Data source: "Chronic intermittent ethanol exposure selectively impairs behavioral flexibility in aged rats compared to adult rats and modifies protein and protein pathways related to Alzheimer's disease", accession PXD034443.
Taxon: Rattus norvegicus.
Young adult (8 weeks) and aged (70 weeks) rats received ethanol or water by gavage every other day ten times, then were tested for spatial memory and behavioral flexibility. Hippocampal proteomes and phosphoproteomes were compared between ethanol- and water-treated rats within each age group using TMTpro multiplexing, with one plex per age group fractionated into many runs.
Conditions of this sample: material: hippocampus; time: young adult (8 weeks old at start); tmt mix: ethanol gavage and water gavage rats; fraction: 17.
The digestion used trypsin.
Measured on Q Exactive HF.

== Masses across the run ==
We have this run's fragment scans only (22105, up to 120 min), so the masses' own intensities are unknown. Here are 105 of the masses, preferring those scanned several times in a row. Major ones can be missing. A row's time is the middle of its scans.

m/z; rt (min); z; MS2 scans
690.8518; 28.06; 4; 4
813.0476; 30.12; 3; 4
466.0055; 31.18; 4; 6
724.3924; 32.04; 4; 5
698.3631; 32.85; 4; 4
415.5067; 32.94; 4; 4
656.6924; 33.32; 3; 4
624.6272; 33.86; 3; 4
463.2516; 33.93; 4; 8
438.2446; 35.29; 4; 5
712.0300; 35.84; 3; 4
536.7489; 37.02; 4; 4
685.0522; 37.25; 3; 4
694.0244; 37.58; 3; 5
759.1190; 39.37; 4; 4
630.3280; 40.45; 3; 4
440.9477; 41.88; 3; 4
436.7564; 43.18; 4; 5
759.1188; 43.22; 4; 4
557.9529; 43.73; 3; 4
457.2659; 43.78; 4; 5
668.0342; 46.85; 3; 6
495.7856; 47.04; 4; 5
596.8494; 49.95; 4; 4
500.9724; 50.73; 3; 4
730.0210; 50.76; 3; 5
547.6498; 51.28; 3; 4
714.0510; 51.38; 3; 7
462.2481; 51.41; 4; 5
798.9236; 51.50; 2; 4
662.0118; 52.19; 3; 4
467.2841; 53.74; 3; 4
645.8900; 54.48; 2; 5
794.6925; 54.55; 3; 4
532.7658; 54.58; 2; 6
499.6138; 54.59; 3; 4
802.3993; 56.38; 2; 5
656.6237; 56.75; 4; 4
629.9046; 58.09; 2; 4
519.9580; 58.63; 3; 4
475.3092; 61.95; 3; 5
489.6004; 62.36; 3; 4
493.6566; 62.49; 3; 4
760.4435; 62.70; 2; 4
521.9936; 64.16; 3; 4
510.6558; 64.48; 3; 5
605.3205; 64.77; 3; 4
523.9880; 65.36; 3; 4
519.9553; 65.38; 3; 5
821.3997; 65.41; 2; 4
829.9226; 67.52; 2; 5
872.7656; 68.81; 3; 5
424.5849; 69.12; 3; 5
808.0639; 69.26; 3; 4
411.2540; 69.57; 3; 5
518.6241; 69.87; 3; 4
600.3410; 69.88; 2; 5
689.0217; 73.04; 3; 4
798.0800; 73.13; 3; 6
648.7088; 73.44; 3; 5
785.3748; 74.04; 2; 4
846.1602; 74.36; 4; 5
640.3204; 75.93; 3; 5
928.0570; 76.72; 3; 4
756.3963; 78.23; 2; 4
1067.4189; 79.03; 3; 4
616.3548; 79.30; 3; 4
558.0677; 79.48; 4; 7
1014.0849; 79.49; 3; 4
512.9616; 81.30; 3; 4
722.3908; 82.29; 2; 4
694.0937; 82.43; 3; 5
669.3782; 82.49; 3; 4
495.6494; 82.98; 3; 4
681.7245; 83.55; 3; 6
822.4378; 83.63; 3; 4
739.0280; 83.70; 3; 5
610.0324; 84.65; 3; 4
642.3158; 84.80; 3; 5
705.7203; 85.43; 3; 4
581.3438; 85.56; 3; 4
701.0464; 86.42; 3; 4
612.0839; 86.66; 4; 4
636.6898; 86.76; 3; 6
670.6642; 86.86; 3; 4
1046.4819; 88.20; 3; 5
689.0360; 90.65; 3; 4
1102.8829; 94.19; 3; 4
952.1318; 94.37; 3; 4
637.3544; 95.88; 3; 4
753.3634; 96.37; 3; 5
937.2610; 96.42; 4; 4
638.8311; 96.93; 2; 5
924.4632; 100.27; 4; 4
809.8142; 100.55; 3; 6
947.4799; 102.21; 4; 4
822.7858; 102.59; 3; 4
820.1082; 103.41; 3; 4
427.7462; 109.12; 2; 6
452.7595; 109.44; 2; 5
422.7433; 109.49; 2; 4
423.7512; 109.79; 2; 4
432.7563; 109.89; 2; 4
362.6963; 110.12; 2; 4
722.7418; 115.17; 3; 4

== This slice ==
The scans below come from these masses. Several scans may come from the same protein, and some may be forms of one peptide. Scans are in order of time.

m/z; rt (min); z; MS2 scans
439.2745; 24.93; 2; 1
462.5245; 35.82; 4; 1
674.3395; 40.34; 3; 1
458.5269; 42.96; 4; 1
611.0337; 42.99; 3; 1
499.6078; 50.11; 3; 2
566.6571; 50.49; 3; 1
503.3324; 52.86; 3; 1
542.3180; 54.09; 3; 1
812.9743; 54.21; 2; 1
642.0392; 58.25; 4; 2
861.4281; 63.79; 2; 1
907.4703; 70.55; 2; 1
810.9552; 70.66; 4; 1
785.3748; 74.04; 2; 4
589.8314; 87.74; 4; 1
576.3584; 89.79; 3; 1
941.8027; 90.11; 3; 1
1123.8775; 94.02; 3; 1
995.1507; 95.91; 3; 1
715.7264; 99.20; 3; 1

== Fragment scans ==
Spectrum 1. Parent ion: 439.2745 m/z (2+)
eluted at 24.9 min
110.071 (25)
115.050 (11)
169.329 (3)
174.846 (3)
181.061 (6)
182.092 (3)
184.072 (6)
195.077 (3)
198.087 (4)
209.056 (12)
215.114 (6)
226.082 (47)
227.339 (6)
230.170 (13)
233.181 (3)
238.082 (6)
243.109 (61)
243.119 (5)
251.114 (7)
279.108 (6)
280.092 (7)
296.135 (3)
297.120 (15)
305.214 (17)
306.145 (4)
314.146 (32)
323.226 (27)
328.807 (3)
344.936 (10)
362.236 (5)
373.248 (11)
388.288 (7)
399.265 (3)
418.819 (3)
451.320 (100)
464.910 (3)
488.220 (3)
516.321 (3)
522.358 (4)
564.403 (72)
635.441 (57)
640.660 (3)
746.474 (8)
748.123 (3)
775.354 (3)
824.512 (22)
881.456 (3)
Plausible peptides: none found

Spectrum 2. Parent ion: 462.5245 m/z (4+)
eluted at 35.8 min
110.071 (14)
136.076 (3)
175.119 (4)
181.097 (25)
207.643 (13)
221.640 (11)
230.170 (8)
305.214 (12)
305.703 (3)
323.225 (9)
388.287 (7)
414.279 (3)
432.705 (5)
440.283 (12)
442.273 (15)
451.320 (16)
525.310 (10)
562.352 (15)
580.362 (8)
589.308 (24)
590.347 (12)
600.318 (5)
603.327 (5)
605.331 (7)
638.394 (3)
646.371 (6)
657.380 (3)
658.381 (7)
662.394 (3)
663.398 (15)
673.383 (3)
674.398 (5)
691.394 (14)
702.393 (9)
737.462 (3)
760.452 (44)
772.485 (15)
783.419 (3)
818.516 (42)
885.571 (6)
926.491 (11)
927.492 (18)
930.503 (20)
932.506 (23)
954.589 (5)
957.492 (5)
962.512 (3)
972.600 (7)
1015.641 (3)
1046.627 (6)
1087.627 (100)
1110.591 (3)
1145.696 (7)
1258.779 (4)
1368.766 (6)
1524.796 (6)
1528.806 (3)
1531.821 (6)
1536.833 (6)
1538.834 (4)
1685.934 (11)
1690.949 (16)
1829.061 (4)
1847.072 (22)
Plausible peptides:
- [TMTpro]-HM[Oxidation]LVLDPNK[TMTpro]R - 0.98
From: Serine/threonine-protein kinase SIK3 (Sik3, M0RD40)
Labelled peaks: y1 = 175.12, y4 = 818.52, y6 = 1046.63, y7 = 1145.70, y8 = 1258.78, b1 = 442.27, b1 2+ = 221.64, b2 = 589.31, b3 = 702.39, b2-CH4SO = 525.31, b3-CH4SO = 638.39, b4-CH4SO = 737.46, a1 = 414.28, a3 = 674.40, prec = 1847.07, immonium H = 110.07, cleaved tag = 305.21

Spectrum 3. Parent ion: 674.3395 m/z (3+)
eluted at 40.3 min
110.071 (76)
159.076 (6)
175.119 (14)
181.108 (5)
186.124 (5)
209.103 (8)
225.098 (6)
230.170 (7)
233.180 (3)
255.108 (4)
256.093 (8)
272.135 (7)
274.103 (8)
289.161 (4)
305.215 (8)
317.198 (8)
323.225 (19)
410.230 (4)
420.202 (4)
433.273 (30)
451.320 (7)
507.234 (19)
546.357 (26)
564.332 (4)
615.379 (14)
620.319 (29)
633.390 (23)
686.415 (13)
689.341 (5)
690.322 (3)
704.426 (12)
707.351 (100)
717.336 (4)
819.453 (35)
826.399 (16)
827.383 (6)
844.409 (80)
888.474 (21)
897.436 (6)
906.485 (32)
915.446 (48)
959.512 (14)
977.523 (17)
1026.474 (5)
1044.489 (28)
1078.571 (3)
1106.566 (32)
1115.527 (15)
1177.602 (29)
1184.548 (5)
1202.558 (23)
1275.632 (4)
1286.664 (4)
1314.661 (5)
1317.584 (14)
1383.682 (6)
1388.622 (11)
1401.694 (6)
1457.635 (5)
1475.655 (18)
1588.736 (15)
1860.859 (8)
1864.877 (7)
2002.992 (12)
Plausible peptides:
- [TMTpro]-QLSADSAEAHSLSMNR - 0.99
From: Serine/threonine-protein kinase SIK3 (Sik3, M0RD40)
Labelled peaks: y1 = 175.12, y2 = 289.16, y3 = 420.20, y4 = 507.23, y5 = 620.32, y6 = 707.35, y7 = 844.41, y8 = 915.45, y9 = 1044.49, y10 = 1115.53, y11 = 1202.56, y12 = 1317.58, y13 = 1388.62, y14 = 1475.66, y15 = 1588.74, b1 = 433.27, b2 = 546.36, b3 = 633.39, b4 = 704.43, b5 = 819.45, b6 = 906.49, b7 = 977.52, b8 = 1106.57, b9 = 1177.60, b10 = 1314.66, b11 = 1401.69, y2-NH3 = 272.14, y6-H2O = 689.34, y6-NH3 = 690.32, y7-H2O = 826.40, y7-NH3 = 827.38, y8-H2O = 897.44, y9-H2O = 1026.47, y11-H2O = 1184.55, y14-H2O = 1457.64, b3-H2O = 615.38, b4-H2O = 686.42, b6-H2O = 888.47, b7-H2O = 959.51, b11-H2O = 1383.68, a8 = 1078.57, a10 = 1286.66, int(SA) = 159.08, int(AH-CO) = 181.11, int(AH) = 209.10, int(HS) = 225.10, int(SAD-H2O) = 256.09, int(SAD) = 274.10, immonium H = 110.07, cleaved tag = 305.22

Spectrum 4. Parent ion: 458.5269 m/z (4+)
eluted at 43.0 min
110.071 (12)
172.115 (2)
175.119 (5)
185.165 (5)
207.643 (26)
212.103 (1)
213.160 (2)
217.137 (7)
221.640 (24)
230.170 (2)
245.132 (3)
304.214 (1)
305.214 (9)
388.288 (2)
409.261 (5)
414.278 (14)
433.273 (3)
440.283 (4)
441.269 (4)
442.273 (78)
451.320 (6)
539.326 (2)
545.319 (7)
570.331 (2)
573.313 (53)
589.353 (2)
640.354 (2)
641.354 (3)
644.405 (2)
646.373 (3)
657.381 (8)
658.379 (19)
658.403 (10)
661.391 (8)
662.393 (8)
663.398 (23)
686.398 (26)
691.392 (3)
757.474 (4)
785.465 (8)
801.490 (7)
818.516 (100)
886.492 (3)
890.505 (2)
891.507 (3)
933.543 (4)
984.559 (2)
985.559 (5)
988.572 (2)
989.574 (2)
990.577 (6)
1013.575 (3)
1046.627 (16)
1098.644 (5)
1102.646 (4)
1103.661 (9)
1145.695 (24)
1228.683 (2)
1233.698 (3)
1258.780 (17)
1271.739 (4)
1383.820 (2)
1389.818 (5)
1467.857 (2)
Relative to scan 2, this peptide measures about 15.99 Da lighter. Recurring here: that scan's b1, b1 2+, y1, y4, y6, y7 and y8. Shifted by that mass: that scan's b2 to 573.31, b3 to 686.40.
Plausible peptides:
- [TMTpro]-HMLVLDPNK[TMTpro]R - 0.99
From: Serine/threonine-protein kinase SIK3 (Sik3, M0RD40)
Labelled peaks: y1 = 175.12, y2 2+ = 304.21, y4 = 818.52, y5 = 933.54, y6 = 1046.63, y7 = 1145.70, y8 = 1258.78, y9 = 1389.82, b1 = 442.27, b1 2+ = 221.64, b2 = 573.31, b3 = 686.40, b4 = 785.47, b6 = 1013.58, y4-NH3 = 801.49, a1 = 414.28, a2 = 545.32, a3 = 658.40, a4 = 757.47, int(LV-CO) = 185.17, int(PN) = 212.10, int(LV) = 213.16, int(ML-CO) = 217.14, int(ML) = 245.13, int(LVLD) = 441.27, int(PNK[TMTpro]) = 644.41, immonium H = 110.07, cleaved tag = 305.21

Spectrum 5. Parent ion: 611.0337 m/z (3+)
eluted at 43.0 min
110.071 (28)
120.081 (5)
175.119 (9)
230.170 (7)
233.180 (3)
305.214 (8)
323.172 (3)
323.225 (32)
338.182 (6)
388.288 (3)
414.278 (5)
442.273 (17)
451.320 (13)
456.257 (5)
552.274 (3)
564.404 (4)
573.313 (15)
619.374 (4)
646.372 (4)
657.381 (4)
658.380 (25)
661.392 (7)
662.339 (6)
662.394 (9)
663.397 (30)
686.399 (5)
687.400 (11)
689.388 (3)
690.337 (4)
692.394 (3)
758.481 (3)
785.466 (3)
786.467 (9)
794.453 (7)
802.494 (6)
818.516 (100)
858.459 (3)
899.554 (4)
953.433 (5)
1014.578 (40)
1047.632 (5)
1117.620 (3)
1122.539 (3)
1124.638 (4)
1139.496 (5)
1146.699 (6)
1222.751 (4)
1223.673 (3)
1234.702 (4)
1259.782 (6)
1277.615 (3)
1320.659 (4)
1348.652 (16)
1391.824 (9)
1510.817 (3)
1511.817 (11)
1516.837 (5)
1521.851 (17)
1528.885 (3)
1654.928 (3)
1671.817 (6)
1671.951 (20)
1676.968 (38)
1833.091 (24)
The same neutral mass as scan 4, at another charge and at about the same time. Recurring here: scan 4's b1, b2, b3, b4, y1 and y4.
Plausible peptides:
- [TMTpro]-HMLVLDPNK[TMTpro]R - 0.99
From: Serine/threonine-protein kinase SIK3 (Sik3, M0RD40)
Labelled peaks: y1 = 175.12, y4 = 818.52, b1 = 442.27, b2 = 573.31, b3 = 686.40, b4 = 785.47, a1 = 414.28, immonium H = 110.07, cleaved tag = 305.21

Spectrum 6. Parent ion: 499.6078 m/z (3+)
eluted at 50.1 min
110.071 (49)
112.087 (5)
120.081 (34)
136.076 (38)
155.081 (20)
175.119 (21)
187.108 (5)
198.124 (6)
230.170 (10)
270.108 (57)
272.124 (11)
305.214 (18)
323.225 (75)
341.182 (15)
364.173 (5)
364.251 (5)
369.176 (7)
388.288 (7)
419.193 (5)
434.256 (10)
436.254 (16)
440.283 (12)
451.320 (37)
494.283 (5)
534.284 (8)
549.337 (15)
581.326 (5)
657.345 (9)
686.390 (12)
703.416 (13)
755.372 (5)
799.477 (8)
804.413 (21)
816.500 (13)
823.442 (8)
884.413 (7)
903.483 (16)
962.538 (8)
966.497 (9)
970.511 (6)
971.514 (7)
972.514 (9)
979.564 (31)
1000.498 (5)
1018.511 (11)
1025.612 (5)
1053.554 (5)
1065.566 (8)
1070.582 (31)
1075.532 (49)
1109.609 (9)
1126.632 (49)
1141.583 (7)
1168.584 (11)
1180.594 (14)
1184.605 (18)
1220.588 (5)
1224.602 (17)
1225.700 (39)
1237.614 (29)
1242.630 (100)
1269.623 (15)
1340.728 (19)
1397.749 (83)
Plausible peptides:
- [TMTpro]-MLYSSC[Carbamidomethyl]K[TMTpro] - 0.85
- anything else - 0.15
From: Twinfilin actin-binding protein 2 (Twf2, A0A8I6A2H9)
Labelled peaks: y1 = 451.32, b1 = 436.25, b2 = 549.34, y3-NH3 2+ = 341.18, immonium Y = 136.08, cleaved tag = 305.21

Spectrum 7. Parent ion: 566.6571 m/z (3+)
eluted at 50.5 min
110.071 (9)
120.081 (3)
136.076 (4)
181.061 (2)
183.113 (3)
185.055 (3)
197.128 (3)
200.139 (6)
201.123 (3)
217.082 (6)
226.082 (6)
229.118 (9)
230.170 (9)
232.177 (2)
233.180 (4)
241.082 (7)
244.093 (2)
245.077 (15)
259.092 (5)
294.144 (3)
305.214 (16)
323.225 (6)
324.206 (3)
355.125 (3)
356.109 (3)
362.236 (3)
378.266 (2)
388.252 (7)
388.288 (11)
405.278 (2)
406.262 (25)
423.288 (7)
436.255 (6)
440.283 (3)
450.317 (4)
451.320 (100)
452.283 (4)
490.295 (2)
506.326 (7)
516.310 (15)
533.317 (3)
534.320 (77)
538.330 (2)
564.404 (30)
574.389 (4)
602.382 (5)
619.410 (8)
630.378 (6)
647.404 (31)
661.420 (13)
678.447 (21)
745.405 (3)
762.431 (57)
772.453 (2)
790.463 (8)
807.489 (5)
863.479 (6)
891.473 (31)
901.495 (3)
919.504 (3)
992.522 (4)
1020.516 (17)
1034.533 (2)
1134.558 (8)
Plausible peptides:
- [TMTpro]-TQLDEENLK[TMTpro] - 0.99
From: Serine/threonine-protein kinase SIK3 (Sik3, M0RD40)
Labelled peaks: y1 = 451.32, y2 = 564.40, y3 = 678.45, y4 = 807.49, b1 = 406.26, b2 = 534.32, b3 = 647.40, b4 = 762.43, b5 = 891.47, b6 = 1020.52, b7 = 1134.56, y3-NH3 = 661.42, y4-NH3 = 790.46, y5-NH3 = 919.50, y6-NH3 = 1034.53, b2-H2O = 516.31, b3-NH3 = 630.38, b4-NH3 = 745.41, a1 = 378.27, a2 = 506.33, a3 = 619.41, a5 = 863.48, a6 = 992.52, int(LD-CO) = 201.12, int(DE-CO) = 217.08, int(EN-H2O) = 226.08, int(LD) = 229.12, int(EE-H2O) = 241.08, int(EN) = 244.09, int(DE) = 245.08, int(EE) = 259.09, cleaved tag = 305.21

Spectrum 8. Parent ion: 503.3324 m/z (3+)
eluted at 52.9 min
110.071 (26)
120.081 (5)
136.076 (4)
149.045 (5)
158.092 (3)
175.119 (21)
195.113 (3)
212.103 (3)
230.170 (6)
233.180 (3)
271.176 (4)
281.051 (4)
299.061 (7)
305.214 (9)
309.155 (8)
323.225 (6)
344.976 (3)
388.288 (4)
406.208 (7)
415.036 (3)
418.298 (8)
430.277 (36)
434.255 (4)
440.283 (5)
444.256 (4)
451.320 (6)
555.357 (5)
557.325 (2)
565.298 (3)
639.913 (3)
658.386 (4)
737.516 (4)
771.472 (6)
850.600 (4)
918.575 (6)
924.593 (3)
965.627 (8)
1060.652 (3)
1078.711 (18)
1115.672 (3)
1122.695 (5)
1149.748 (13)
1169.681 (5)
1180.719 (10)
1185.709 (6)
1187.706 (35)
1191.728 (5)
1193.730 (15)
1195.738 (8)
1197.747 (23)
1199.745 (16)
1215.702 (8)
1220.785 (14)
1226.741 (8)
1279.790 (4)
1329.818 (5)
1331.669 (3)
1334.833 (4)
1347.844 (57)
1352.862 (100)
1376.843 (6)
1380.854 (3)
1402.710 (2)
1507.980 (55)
Plausible peptides:
- [TMTpro]-K[TMTpro]IQEILR - 0.35
- [TMTpro]-LK[TMTpro]LQELR - 0.20
- anything else - 0.45
More than one sequence is compatible with the scan.
Labelled peaks under the best match: y1 = 175.12, y5 = 658.39, y6 = 771.47, b1 = 737.52, b2 = 850.60, b5 = 1220.79, y1-NH3 = 158.09, y2-NH3 = 271.18, prec = 1507.98, cleaved tag = 305.21

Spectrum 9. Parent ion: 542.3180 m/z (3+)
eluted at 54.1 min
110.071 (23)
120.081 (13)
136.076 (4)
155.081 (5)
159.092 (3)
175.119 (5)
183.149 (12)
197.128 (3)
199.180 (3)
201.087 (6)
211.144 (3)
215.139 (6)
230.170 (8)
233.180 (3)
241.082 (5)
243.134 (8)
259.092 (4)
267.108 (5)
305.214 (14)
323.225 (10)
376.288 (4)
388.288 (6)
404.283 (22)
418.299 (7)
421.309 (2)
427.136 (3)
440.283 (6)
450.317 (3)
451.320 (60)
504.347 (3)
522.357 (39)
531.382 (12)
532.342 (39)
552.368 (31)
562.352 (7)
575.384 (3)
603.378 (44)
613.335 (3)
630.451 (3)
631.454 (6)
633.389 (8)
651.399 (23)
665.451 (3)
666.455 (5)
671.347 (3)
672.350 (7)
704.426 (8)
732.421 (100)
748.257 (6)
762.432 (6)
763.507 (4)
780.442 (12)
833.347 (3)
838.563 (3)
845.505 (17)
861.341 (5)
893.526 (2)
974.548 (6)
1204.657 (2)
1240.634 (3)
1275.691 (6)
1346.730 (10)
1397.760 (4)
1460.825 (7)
Plausible peptides:
- [TMTpro]-VQAELEEAK[TMTpro] - 0.99
From: Lamin B2 (Lmnb2, D3ZLC1)
Labelled peaks: y1 = 451.32, y2 = 522.36, y3 = 651.40, y4 = 780.44, y5 = 893.53, b1 = 404.28, b2 = 532.34, b3 = 603.38, b4 = 732.42, b5 = 845.51, b6 = 974.55, y3-H2O = 633.39, y4-H2O = 762.43, a1 = 376.29, a2 = 504.35, a3 = 575.38, a4 = 704.43, int(AE) = 201.09, int(EL-CO) = 215.14, int(EE-H2O) = 241.08, int(EL) = 243.13, int(EE) = 259.09, cleaved tag = 305.21

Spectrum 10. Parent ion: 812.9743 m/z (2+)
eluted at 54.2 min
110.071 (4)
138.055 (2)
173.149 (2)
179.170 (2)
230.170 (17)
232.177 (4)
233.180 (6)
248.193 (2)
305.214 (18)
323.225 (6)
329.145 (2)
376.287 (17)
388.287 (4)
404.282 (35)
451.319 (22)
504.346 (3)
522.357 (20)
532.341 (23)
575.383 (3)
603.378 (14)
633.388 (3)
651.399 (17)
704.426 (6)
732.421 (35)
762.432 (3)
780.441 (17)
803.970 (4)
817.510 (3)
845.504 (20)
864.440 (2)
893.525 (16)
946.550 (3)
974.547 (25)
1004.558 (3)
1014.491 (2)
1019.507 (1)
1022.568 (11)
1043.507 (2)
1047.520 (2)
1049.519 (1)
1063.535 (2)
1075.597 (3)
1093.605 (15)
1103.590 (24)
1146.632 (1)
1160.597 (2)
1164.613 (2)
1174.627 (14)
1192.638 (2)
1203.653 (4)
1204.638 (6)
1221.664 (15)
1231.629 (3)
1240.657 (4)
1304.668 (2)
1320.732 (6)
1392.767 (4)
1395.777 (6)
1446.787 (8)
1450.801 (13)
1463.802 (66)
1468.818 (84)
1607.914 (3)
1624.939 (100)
The same neutral mass as scan 9, in a different charge state and at about the same time. Shared peaks include scan 9's b4, b5, b6, y1, y2, y3, y4 and y5.
Plausible peptides:
- [TMTpro]-VQAELEEAK[TMTpro] - 0.99
From: Lamin B2 (Lmnb2, D3ZLC1)
Labelled peaks: y1 = 451.32, y2 = 522.36, y3 = 651.40, y4 = 780.44, y5 = 893.53, y6 = 1022.57, y7 = 1093.61, y8 = 1221.66, b1 = 404.28, b2 = 532.34, b3 = 603.38, b4 = 732.42, b5 = 845.50, b6 = 974.55, b7 = 1103.59, b8 = 1174.63, y3-H2O = 633.39, y4-H2O = 762.43, y6-H2O = 1004.56, y7-H2O = 1075.60, y8-H2O = 1203.65, y8-NH3 = 1204.64, a1 = 376.29, a2 = 504.35, a3 = 575.38, a4 = 704.43, a5 = 817.51, a6 = 946.55, a8 = 1146.63, prec-H2O 2+ = 803.97, prec = 1624.94, int(QAE) = 329.15, cleaved tag = 305.21

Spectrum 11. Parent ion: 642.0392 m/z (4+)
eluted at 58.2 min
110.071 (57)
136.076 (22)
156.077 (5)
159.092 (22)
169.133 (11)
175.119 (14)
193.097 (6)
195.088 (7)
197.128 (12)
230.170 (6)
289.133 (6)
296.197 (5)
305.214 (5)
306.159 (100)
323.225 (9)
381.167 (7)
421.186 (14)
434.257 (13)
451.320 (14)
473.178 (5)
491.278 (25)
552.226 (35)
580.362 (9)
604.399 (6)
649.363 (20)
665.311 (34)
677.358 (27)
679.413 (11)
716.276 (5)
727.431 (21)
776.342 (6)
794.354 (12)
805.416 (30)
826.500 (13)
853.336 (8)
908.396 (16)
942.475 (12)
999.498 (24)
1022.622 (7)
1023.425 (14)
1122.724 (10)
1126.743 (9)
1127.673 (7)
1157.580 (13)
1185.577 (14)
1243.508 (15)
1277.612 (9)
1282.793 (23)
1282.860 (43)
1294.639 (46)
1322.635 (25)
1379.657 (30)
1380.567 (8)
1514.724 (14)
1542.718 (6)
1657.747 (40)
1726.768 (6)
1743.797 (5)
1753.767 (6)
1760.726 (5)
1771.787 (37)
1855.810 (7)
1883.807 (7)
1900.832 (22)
Plausible peptides:
- [TMTpro]-EGWQHGWHGYDNELMDMR - 0.99
From: Glycerophosphocholine cholinephosphodiesterase ENPP6 (Enpp6, B0BND0)
Labelled peaks: y1 = 175.12, y2 = 306.16, y3 = 421.19, y4 = 552.23, y5 = 665.31, y6 = 794.35, y7 = 908.40, y8 = 1023.43, y10 = 1243.51, y11 = 1380.57, y14 = 1760.73, b1 = 434.26, b2 = 491.28, b3 = 677.36, b4 = 805.42, b5 = 942.48, b6 = 999.50, b7 = 1185.58, b8 = 1322.64, b9 = 1379.66, b10 = 1542.72, b11 = 1657.75, b12 = 1771.79, b13 = 1900.83, y2-NH3 = 289.13, y6-H2O = 776.34, b12-H2O = 1753.77, b13-NH3 = 1883.81, a3 = 649.36, a7 = 1157.58, a8 = 1294.64, a10 = 1514.72, a12 = 1743.80, int(HG) = 195.09, int(HGW) = 381.17, int(HGYD) = 473.18, immonium H = 110.07, immonium Y = 136.08, immonium W = 159.09, cleaved tag = 305.21

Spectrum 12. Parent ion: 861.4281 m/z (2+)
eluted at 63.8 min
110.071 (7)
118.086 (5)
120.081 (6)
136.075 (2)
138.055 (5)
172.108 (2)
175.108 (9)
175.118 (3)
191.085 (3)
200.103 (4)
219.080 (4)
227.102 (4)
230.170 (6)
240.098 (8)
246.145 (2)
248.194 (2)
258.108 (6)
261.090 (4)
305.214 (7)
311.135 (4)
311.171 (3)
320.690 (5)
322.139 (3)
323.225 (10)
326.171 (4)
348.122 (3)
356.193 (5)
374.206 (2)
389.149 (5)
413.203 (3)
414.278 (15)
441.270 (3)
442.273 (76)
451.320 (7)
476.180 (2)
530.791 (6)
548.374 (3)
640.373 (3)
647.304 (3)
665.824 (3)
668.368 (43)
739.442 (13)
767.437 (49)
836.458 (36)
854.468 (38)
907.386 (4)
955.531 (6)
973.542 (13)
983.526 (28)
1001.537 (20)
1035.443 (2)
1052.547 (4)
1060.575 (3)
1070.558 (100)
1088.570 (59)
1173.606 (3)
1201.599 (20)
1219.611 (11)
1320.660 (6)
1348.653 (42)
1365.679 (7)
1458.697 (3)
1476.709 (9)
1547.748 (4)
Plausible peptides:
- [TMTpro]-HPEVSFSMEQAGV - 0.99
From: Serine/threonine-protein kinase SIK3 (Sik3, M0RD40)
Labelled peaks: y1 = 118.09, y2 = 175.11, y3 = 246.15, y4 = 374.21, b1 = 442.27, b3 = 668.37, b4 = 767.44, b5 = 854.47, b6 = 1001.54, b7 = 1088.57, b8 = 1219.61, b9 = 1348.65, b10 = 1476.71, b11 = 1547.75, y4-H2O = 356.19, b5-H2O = 836.46, b6-H2O = 983.53, b7-H2O = 1070.56, b8-H2O = 1201.60, b9-H2O 2+ = 665.82, b10-H2O = 1458.70, a1 = 414.28, a3 = 640.37, a4 = 739.44, a6 = 973.54, a7 = 1060.58, a9 = 1320.66, int(QA-CO) = 172.11, int(SM-CO) = 191.09, int(QA) = 200.10, int(SM) = 219.08, int(PE) = 227.10, int(EQ-H2O) = 240.10, int(EQ) = 258.11, int(ME) = 261.09, int(SFS) = 322.14, int(PEV) = 326.17, int(SME) = 348.12, int(MEQ) = 389.15, int(PEVS) = 413.20, int(SMEQ) = 476.18, int(PEVSFS) = 647.30, immonium H = 110.07, immonium F = 120.08, cleaved tag = 305.21

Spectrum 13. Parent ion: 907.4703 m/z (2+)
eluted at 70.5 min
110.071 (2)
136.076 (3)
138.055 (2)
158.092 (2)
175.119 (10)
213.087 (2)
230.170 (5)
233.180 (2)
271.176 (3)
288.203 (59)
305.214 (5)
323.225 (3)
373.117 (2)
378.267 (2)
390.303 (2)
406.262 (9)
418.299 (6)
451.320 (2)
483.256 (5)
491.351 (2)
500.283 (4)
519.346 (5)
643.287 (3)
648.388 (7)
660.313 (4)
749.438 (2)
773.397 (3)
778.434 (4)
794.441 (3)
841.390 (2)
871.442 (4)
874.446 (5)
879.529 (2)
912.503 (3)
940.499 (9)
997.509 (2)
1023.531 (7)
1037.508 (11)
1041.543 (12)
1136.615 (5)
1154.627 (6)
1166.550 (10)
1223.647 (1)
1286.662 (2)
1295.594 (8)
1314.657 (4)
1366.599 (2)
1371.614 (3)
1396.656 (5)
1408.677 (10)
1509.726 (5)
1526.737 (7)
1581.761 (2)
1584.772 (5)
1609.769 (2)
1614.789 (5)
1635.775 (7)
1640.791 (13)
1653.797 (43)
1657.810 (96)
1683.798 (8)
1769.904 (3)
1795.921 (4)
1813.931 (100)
Plausible peptides:
- [TMTpro]-TIEEYTIC[Carbamidomethyl]PDLR - 0.99
From: Phosphoglucomutase-like protein 5 (Pgm5, D3ZVR9)
Labelled peaks: y1 = 175.12, y2 = 288.20, y4 = 500.28, y5 = 660.31, y6 = 773.40, y7 = 874.45, y8 = 1037.51, y9 = 1166.55, y10 = 1295.59, y11 = 1408.68, b1 = 406.26, b2 = 519.35, b3 = 648.39, b5 = 940.50, b6 = 1041.54, b7 = 1154.63, b8 = 1314.66, b10 = 1526.74, y1-NH3 = 158.09, y2-NH3 = 271.18, y4-NH3 = 483.26, y5-NH3 = 643.29, b6-H2O = 1023.53, b7-H2O = 1136.62, a1 = 378.27, a2 = 491.35, a5 = 912.50, a8 = 1286.66, prec = 1813.93, int(C[Carbamidomethyl]PD) = 373.12, immonium Y = 136.08, cleaved tag = 305.21

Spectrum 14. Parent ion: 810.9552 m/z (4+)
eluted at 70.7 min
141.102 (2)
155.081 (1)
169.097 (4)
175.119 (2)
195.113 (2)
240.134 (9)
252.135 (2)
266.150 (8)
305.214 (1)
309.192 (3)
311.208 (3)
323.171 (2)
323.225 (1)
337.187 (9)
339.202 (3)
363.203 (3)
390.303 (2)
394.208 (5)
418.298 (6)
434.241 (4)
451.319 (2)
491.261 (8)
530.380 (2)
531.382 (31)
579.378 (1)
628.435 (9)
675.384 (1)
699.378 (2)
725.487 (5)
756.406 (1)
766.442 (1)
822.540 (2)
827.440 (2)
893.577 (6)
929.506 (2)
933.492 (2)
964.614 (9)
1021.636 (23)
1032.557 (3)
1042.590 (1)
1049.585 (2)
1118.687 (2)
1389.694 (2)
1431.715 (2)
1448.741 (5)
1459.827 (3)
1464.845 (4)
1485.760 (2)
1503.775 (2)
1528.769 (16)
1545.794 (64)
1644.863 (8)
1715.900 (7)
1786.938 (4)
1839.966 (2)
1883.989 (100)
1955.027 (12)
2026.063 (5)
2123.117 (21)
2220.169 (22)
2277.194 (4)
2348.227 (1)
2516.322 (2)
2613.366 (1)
Plausible peptides:
- [TMTpro]-LLPPPAAGPPAAPAAVPPAAC[Carbamidomethyl]PPRPTAPASR - 0.99
From: Serine/threonine-protein kinase SIK3 (Sik3, M0RD40)
Labelled peaks: y1 = 175.12, y7 = 699.38, y10 = 1049.59, y14 = 1448.74, y15 = 1545.79, y16 = 1644.86, y17 = 1715.90, y18 = 1786.94, y19 = 1883.99, y20 = 1955.03, y21 = 2026.06, y22 = 2123.12, y23 = 2220.17, y24 = 2277.19, y25 = 2348.23, y27 = 2516.32, y28 = 2613.37, b1 = 418.30, b2 = 531.38, b3 = 628.44, b4 = 725.49, b5 = 822.54, b6 = 893.58, b7 = 964.61, b8 = 1021.64, b9 = 1118.69, y10-NH3 = 1032.56, y14-NH3 = 1431.72, y15-NH3 = 1528.77, y19-H2O 2+ = 933.49, a1 = 390.30, int(PA-CO) = 141.10, int(GP) = 155.08, int(PA) = 169.10, int(PP) = 195.11, int(PAA) = 240.13, int(GPP) = 252.14, int(PPA) = 266.15, int(AGPP) = 323.17, int(PPAA) = 337.19, int(PAAV) = 339.20, int(PPPA) = 363.20, int(PPAAG) = 394.21, int(PPPAA) = 434.24, int(PPPAAG) = 491.26, cleaved tag = 305.21

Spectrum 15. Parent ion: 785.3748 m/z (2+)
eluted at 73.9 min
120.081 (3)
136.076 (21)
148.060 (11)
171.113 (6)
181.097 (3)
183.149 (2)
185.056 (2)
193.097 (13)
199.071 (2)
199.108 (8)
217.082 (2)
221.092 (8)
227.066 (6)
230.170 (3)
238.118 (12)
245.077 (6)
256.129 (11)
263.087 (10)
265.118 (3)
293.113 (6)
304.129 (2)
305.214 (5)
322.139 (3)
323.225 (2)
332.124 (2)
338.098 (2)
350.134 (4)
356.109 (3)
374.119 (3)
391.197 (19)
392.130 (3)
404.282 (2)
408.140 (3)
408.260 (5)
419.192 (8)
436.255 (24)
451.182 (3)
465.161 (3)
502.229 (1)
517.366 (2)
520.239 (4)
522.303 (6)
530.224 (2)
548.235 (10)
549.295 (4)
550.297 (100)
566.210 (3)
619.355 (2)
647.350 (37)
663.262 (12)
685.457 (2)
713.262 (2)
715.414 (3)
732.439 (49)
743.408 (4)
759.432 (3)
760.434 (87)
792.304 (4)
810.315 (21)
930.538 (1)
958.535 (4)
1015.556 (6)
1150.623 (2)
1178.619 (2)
Plausible peptides:
- [TMTpro]-MNPLPTGYEDE - 0.99
From: Cytochrome c oxidase subunit 6A1, mitochondrial (Cox6a1, P10818)
Labelled peaks: y1 = 148.06, y2 = 263.09, y3 = 392.13, y6 = 713.26, y7 = 810.32, b1 = 436.26, b2 = 550.30, b3 = 647.35, b4 = 760.43, b6 = 958.54, b7 = 1015.56, b8 = 1178.62, y2-H2O = 245.08, y3-H2O = 374.12, y7-H2O = 792.30, b4-NH3 = 743.41, a1 = 408.26, a2 = 522.30, a3 = 619.36, a4 = 732.44, a6 = 930.54, a8 = 1150.62, int(PT-CO) = 171.11, int(PT-H2O) = 181.10, int(GY-CO) = 193.10, int(PT) = 199.11, int(GY) = 221.09, int(PTG-H2O) = 238.12, int(PTG) = 256.13, int(YE-CO) = 265.12, int(YE) = 293.11, int(TGY-H2O) = 304.13, int(TGY) = 322.14, int(GYE-H2O) = 332.12, int(GYE) = 350.13, int(YED) = 408.14, int(PTGY) = 419.19, int(TGYE) = 451.18, int(GYED) = 465.16, int(PTGYE) = 548.24, int(PTGYED) = 663.26, immonium Y = 136.08, cleaved tag = 305.21

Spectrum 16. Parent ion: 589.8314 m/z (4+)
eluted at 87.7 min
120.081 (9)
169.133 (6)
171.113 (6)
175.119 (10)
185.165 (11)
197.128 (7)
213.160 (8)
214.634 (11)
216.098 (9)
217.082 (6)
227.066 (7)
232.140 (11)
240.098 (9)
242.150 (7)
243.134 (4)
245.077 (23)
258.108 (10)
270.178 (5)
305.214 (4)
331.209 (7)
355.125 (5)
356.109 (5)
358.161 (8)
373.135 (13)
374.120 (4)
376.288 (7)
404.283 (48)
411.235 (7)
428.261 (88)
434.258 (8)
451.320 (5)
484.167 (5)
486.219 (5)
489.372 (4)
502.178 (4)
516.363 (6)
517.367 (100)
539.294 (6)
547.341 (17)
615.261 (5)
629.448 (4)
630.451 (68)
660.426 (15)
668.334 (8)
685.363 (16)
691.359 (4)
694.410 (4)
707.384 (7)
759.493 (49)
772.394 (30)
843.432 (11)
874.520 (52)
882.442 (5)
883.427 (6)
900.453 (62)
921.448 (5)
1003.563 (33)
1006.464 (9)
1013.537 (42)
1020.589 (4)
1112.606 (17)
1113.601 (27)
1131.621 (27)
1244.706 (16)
Plausible peptides:
- [TMTpro]-VIIEDEQLVLGASQEPVGR - 0.99
From: Twinfilin actin-binding protein 2 (Twf2, A0A8I6A2H9)
Labelled peaks: y1 = 175.12, y2 = 232.14, y3 = 331.21, y4 = 428.26, y4 2+ = 214.63, y6 = 685.36, y7 = 772.39, y8 = 843.43, y9 = 900.45, y10 = 1013.54, y11 = 1112.61, b1 = 404.28, b2 = 517.37, b3 = 630.45, b4 = 759.49, b5 = 874.52, b6 = 1003.56, b7 = 1131.62, b8 = 1244.71, y4-NH3 = 411.24, y5-H2O = 539.29, y6-NH3 = 668.33, y9-H2O = 882.44, y9-NH3 = 883.43, b7-H2O = 1113.60, a1 = 376.29, a2 = 489.37, int(PV-CO) = 169.13, int(LG) = 171.11, int(LV-CO) = 185.17, int(PV) = 197.13, int(LV) = 213.16, int(SQ) = 216.10, int(ED-CO) = 217.08, int(ED-H2O) = 227.07, int(EQ-H2O) = 240.10, int(QL) = 242.15, int(IE) = 243.13, int(ED) = 245.08, int(EQ) = 258.11, int(DEQ-H2O) = 355.13, int(EDE-H2O) = 356.11, int(IED) = 358.16, int(DEQ) = 373.14, int(EDE) = 374.12, int(DEQL) = 486.22, int(EDEQ) = 502.18, cleaved tag = 305.21

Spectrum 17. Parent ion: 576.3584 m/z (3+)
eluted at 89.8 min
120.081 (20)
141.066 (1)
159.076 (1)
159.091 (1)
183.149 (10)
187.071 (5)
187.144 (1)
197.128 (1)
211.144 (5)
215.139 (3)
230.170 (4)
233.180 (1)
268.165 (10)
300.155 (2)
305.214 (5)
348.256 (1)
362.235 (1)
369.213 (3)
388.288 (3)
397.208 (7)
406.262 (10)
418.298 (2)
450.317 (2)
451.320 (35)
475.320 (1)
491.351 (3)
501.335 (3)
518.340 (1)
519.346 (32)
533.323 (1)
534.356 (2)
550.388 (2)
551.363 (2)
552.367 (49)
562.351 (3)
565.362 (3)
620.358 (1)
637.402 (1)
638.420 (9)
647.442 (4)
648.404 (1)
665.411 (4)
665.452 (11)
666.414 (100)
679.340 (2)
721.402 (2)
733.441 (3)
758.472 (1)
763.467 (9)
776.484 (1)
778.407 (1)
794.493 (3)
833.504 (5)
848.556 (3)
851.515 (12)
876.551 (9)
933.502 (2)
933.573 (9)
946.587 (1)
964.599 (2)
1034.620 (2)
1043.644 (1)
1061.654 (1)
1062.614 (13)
Plausible peptides:
- [TMTpro]-TIFPLGELTK[TMTpro] - 0.99
From: Mitochondrial tRNA-specific 2-thiouridylase 1 (Trmu, B1WC37)
Labelled peaks: y1 = 451.32, y2 = 552.37, y3 = 665.45, y4 = 794.49, y5 = 851.52, y6 = 964.60, y7 = 1061.65, b1 = 406.26, b2 = 519.35, b3 = 666.41, b4 = 763.47, b5 = 876.55, b6 = 933.57, b7 = 1062.61, y2-H2O = 534.36, y3-H2O = 647.44, y4-H2O = 776.48, y5-H2O = 833.50, y6-H2O = 946.59, y7-H2O = 1043.64, b2-H2O = 501.34, b3-H2O = 648.40, a2 = 491.35, a3 = 638.42, a5 = 848.56, a7 = 1034.62, int(GE-CO) = 159.08, int(PL-CO) = 183.15, int(GE) = 187.07, int(LT-CO) = 187.14, int(LT-H2O) = 197.13, int(PL) = 211.14, int(LT) = 215.14, int(PLG) = 268.17, int(LGE) = 300.16, int(PLGE) = 397.21, immonium F = 120.08, cleaved tag = 305.21

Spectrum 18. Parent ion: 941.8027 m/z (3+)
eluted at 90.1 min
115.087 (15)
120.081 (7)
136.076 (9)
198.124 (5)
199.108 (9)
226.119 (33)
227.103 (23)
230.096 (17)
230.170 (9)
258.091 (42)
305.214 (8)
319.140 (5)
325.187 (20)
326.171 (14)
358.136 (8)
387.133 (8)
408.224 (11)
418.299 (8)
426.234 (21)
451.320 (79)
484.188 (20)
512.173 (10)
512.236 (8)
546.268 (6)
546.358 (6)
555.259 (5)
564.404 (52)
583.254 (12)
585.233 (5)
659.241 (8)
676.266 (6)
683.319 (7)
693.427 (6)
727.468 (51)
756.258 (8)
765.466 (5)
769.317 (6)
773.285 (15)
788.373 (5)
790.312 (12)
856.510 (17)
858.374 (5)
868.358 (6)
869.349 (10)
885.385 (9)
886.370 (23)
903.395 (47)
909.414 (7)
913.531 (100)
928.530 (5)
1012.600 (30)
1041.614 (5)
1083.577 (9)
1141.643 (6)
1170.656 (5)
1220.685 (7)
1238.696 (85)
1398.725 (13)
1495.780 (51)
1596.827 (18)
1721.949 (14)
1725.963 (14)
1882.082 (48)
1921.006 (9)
Plausible peptides:
- DGGQNGFNIPQVTPC[Carbamidomethyl]PEVGEYLK[TMTpro] - 0.99
From: Ubiquitin carboxyl-terminal hydrolase CYLD (Cyld, Q66H62)
Labelled peaks: y1 = 451.32, y2 = 564.40, y3 = 727.47, y4 = 856.51, y5 = 913.53, y6 = 1012.60, y7 = 1141.64, y8 = 1238.70, y9 = 1398.73, y10 = 1495.78, y11 = 1596.83, y14 = 1921.01, b4 = 358.14, b7 = 676.27, b8 = 790.31, b9 = 903.40, y8-H2O = 1220.69, b6-NH3 = 512.17, b7-NH3 = 659.24, b8-NH3 = 773.29, b9-H2O = 885.39, b9-NH3 = 886.37, int(PQ-CO) = 198.12, int(TP) = 199.11, int(PQ) = 226.12, int(PE) = 227.10, int(PC[Carbamidomethyl]-CO) = 230.10, int(PC[Carbamidomethyl]) = 258.09, int(NGF) = 319.14, int(NIP) = 325.19, int(PEV) = 326.17, int(C[Carbamidomethyl]PE) = 387.13, int(PQVT) = 426.23, int(PC[Carbamidomethyl]PE) = 484.19, int(PEVGE) = 512.24, int(PC[Carbamidomethyl]PEV) = 583.25, int(PQVTPC[Carbamidomethyl]) = 683.32, immonium F = 120.08, immonium Y = 136.08, cleaved tag = 305.21

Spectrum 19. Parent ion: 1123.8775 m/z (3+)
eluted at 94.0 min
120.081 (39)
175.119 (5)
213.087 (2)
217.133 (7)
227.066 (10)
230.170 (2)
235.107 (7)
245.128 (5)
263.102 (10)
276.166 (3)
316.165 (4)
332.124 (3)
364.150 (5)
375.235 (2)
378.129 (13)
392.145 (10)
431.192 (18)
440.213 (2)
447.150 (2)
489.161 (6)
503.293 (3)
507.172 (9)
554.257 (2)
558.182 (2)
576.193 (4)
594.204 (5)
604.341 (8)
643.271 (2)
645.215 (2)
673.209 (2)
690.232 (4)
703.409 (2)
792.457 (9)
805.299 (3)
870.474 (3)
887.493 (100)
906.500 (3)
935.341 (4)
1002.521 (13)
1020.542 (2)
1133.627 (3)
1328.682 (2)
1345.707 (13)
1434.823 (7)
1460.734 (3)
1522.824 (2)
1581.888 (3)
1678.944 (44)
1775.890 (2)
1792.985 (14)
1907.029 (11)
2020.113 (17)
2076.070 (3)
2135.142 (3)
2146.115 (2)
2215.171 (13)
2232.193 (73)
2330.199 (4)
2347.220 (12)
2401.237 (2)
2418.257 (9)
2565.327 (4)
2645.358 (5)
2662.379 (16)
Plausible peptides:
- [Acetyl]-SDFDSNPFADPDLNNPFK[TMTpro]DPSVTQVTR - 0.99
From: Secretory carrier-associated membrane protein 1 (Scamp1, P56603)
Labelled peaks: y1 = 175.12, y2 = 276.17, y3 = 375.24, y4 = 503.29, y5 = 604.34, y6 = 703.41, y8 = 887.49, y9 = 1002.52, y10 = 1434.82, y11 = 1581.89, y12 = 1678.94, y13 = 1792.99, y14 = 1907.03, y15 = 2020.11, y16 = 2135.14, y17 = 2232.19, y18 = 2347.22, y19 = 2418.26, y20 = 2565.33, y21 = 2662.38, b3 = 392.15, b4 = 507.17, b5 = 594.20, b7 = 805.30, y8-NH3 = 870.47, y17-NH3 = 2215.17, y18-NH3 = 2330.20, y19-NH3 = 2401.24, y21-NH3 = 2645.36, b2-H2O = 227.07, b4-H2O = 489.16, b5-H2O = 576.19, b6-H2O = 690.23, b8-NH3 = 935.34, a3 = 364.15, int(DP) = 213.09, int(PF-CO) = 217.13, int(DF-CO) = 235.11, int(PF) = 245.13, int(DF) = 263.10, int(PFA) = 316.17, int(DFD) = 378.13, int(PFAD) = 431.19, int(PDLN) = 440.21, int(PDLNN) = 554.26, int(PFADPD) = 643.27, int(PFK[TMTpro]D) = 792.46, immonium F = 120.08

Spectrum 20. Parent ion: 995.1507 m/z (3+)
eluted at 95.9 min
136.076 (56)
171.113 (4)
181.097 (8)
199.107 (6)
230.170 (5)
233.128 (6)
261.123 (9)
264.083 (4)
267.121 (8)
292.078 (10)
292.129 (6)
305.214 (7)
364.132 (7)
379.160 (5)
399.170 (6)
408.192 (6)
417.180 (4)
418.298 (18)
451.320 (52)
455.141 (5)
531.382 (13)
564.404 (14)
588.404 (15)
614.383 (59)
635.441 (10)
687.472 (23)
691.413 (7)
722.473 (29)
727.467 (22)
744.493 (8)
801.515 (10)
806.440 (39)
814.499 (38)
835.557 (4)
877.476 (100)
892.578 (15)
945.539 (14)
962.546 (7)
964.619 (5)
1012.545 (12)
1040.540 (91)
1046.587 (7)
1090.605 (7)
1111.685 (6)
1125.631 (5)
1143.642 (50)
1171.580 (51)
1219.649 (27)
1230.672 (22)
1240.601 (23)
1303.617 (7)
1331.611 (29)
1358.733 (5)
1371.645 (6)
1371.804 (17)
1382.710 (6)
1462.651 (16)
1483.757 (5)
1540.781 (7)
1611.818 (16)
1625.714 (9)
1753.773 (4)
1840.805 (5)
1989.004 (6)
Plausible peptides:
- [TMTpro]-LLC[Carbamidomethyl]DAYMC[Carbamidomethyl]MYQSPTMSLYK[TMTpro] - 0.99
From: Ubiquitin carboxyl-terminal hydrolase CYLD (Cyld, Q66H62)
Labelled peaks: y1 = 451.32, y2 = 614.38, y3 = 727.47, y4 = 814.50, y5 = 945.54, y6 = 1046.59, y7 = 1143.64, y8 = 1230.67, y9 = 1358.73, b1 = 418.30, b2 = 531.38, b3 = 691.41, b4 = 806.44, b5 = 877.48, b6 = 1040.54, b7 = 1171.58, b8 = 1331.61, b9 = 1462.65, b10 = 1625.71, b11 = 1753.77, b12 = 1840.81, y7-H2O = 1125.63, a6 = 1012.55, a8 = 1303.62, int(PT-CO) = 171.11, int(PT-H2O) = 181.10, int(PT) = 199.11, int(MC[Carbamidomethyl]-CO) = 264.08, int(MC[Carbamidomethyl]) = 292.08, int(YQ) = 292.13, int(YQS) = 379.16, int(SPTM) = 417.18, int(YMC[Carbamidomethyl]) = 455.14, immonium Y = 136.08, cleaved tag = 305.21

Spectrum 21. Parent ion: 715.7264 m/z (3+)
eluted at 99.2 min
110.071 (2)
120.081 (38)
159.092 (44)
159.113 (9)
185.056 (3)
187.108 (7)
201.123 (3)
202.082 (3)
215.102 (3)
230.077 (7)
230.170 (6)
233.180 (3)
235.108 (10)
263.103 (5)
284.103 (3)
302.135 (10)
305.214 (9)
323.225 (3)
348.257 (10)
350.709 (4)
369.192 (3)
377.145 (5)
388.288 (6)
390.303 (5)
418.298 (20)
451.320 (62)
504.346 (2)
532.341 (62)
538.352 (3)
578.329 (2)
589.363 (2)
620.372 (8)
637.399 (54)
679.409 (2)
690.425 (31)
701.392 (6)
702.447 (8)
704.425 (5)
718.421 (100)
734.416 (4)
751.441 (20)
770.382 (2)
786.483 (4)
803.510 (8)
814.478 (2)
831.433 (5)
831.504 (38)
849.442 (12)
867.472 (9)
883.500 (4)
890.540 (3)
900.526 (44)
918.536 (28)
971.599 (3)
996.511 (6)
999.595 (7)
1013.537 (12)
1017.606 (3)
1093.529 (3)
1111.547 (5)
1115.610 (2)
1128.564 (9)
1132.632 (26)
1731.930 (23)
Plausible peptides:
- [TMTpro]-LNWLSVDFN[Deamidated]NWK[TMTpro] - 0.95
From: Prostaglandin E synthase 3 (Ptges3, P83868)
Labelled peaks: y1 = 451.32, y2 = 637.40, y3 = 751.44, y5 = 1013.54, y6 = 1128.56, b1 = 418.30, b2 = 532.34, b3 = 718.42, b4 = 831.50, b5 = 918.54, b6 = 1017.61, b7 = 1132.63, y2-NH3 = 620.37, y3-NH3 = 734.42, y4-NH3 = 849.44, y5-NH3 = 996.51, y6-NH3 = 1111.55, b3-NH3 = 701.39, b4-NH3 = 814.48, b5-H2O = 900.53, b6-H2O = 999.60, b7-NH3 = 1115.61, a1 = 390.30, a2 = 504.35, a3 = 690.43, a4 = 803.51, a5 = 890.54, int(SV-CO) = 159.11, int(SV) = 187.11, int(LS) = 201.12, int(N[Deamidated]N-CO) = 202.08, int(VD) = 215.10, int(N[Deamidated]N) = 230.08, int(DF-CO) = 235.11, int(DF) = 263.10, int(SVD) = 302.14, int(FN[Deamidated]N) = 377.15, immonium F = 120.08, immonium W = 159.09, cleaved tag = 305.21

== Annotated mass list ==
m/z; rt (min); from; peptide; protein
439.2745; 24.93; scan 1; unlabelled; -
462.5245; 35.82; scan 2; [TMTpro]-HM[Oxidation]LVLDPNK[TMTpro]R; Sik3
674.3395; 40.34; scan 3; [TMTpro]-QLSADSAEAHSLSMNR; Sik3
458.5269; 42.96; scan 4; [TMTpro]-HMLVLDPNK[TMTpro]R; Sik3
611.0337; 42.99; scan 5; [TMTpro]-HMLVLDPNK[TMTpro]R; Sik3
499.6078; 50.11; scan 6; [TMTpro]-MLYSSC[Carbamidomethyl]K[TMTpro]; Twf2
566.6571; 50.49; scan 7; [TMTpro]-TQLDEENLK[TMTpro]; Sik3
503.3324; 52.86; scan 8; [TMTpro]-K[TMTpro]IQEILR (only a guess); -
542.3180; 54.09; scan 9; [TMTpro]-VQAELEEAK[TMTpro]; Lmnb2
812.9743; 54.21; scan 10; [TMTpro]-VQAELEEAK[TMTpro]; Lmnb2
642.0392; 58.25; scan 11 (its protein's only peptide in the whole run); [TMTpro]-EGWQHGWHGYDNELMDMR; Enpp6 (rests on one peptide)
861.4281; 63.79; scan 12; [TMTpro]-HPEVSFSMEQAGV; Sik3
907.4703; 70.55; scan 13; [TMTpro]-TIEEYTIC[Carbamidomethyl]PDLR; Pgm5
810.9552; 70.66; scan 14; [TMTpro]-LLPPPAAGPPAAPAAVPPAAC[Carbamidomethyl]PPRPTAPASR; Sik3
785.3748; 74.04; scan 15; [TMTpro]-MNPLPTGYEDE; Cox6a1
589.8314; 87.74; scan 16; [TMTpro]-VIIEDEQLVLGASQEPVGR; Twf2
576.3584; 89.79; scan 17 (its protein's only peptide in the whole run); [TMTpro]-TIFPLGELTK[TMTpro]; Trmu (rests on one peptide)
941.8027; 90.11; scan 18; DGGQNGFNIPQVTPC[Carbamidomethyl]PEVGEYLK[TMTpro]; Cyld
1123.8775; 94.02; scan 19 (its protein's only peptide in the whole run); [Acetyl]-SDFDSNPFADPDLNNPFK[TMTpro]DPSVTQVTR; Scamp1 (rests on one peptide)
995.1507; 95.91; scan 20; [TMTpro]-LLC[Carbamidomethyl]DAYMC[Carbamidomethyl]MYQSPTMSLYK[TMTpro]; Cyld
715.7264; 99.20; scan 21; [TMTpro]-LNWLSVDFN[Deamidated]NWK[TMTpro]; Ptges3

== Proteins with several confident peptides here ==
- Scans 2, 3, 4, 5, 7, 12 and 14: 5 peptides of Serine/threonine-protein kinase SIK3 (Sik3, M0RD40). These scans cover residues 26-56, 100-108, 296-305, 912-927 and 1357-1369 of its 1369 residues.
- Scans 6 and 16: 2 peptides of Twinfilin actin-binding protein 2 (Twf2, A0A8I6A2H9). These scans cover residues 31-49 and 271-277 of its 350 residues.
- Scans 18 and 20: 2 peptides of Ubiquitin carboxyl-terminal hydrolase CYLD (Cyld, Q66H62). These scans cover residues 892-914 and 935-953 of its 953 residues.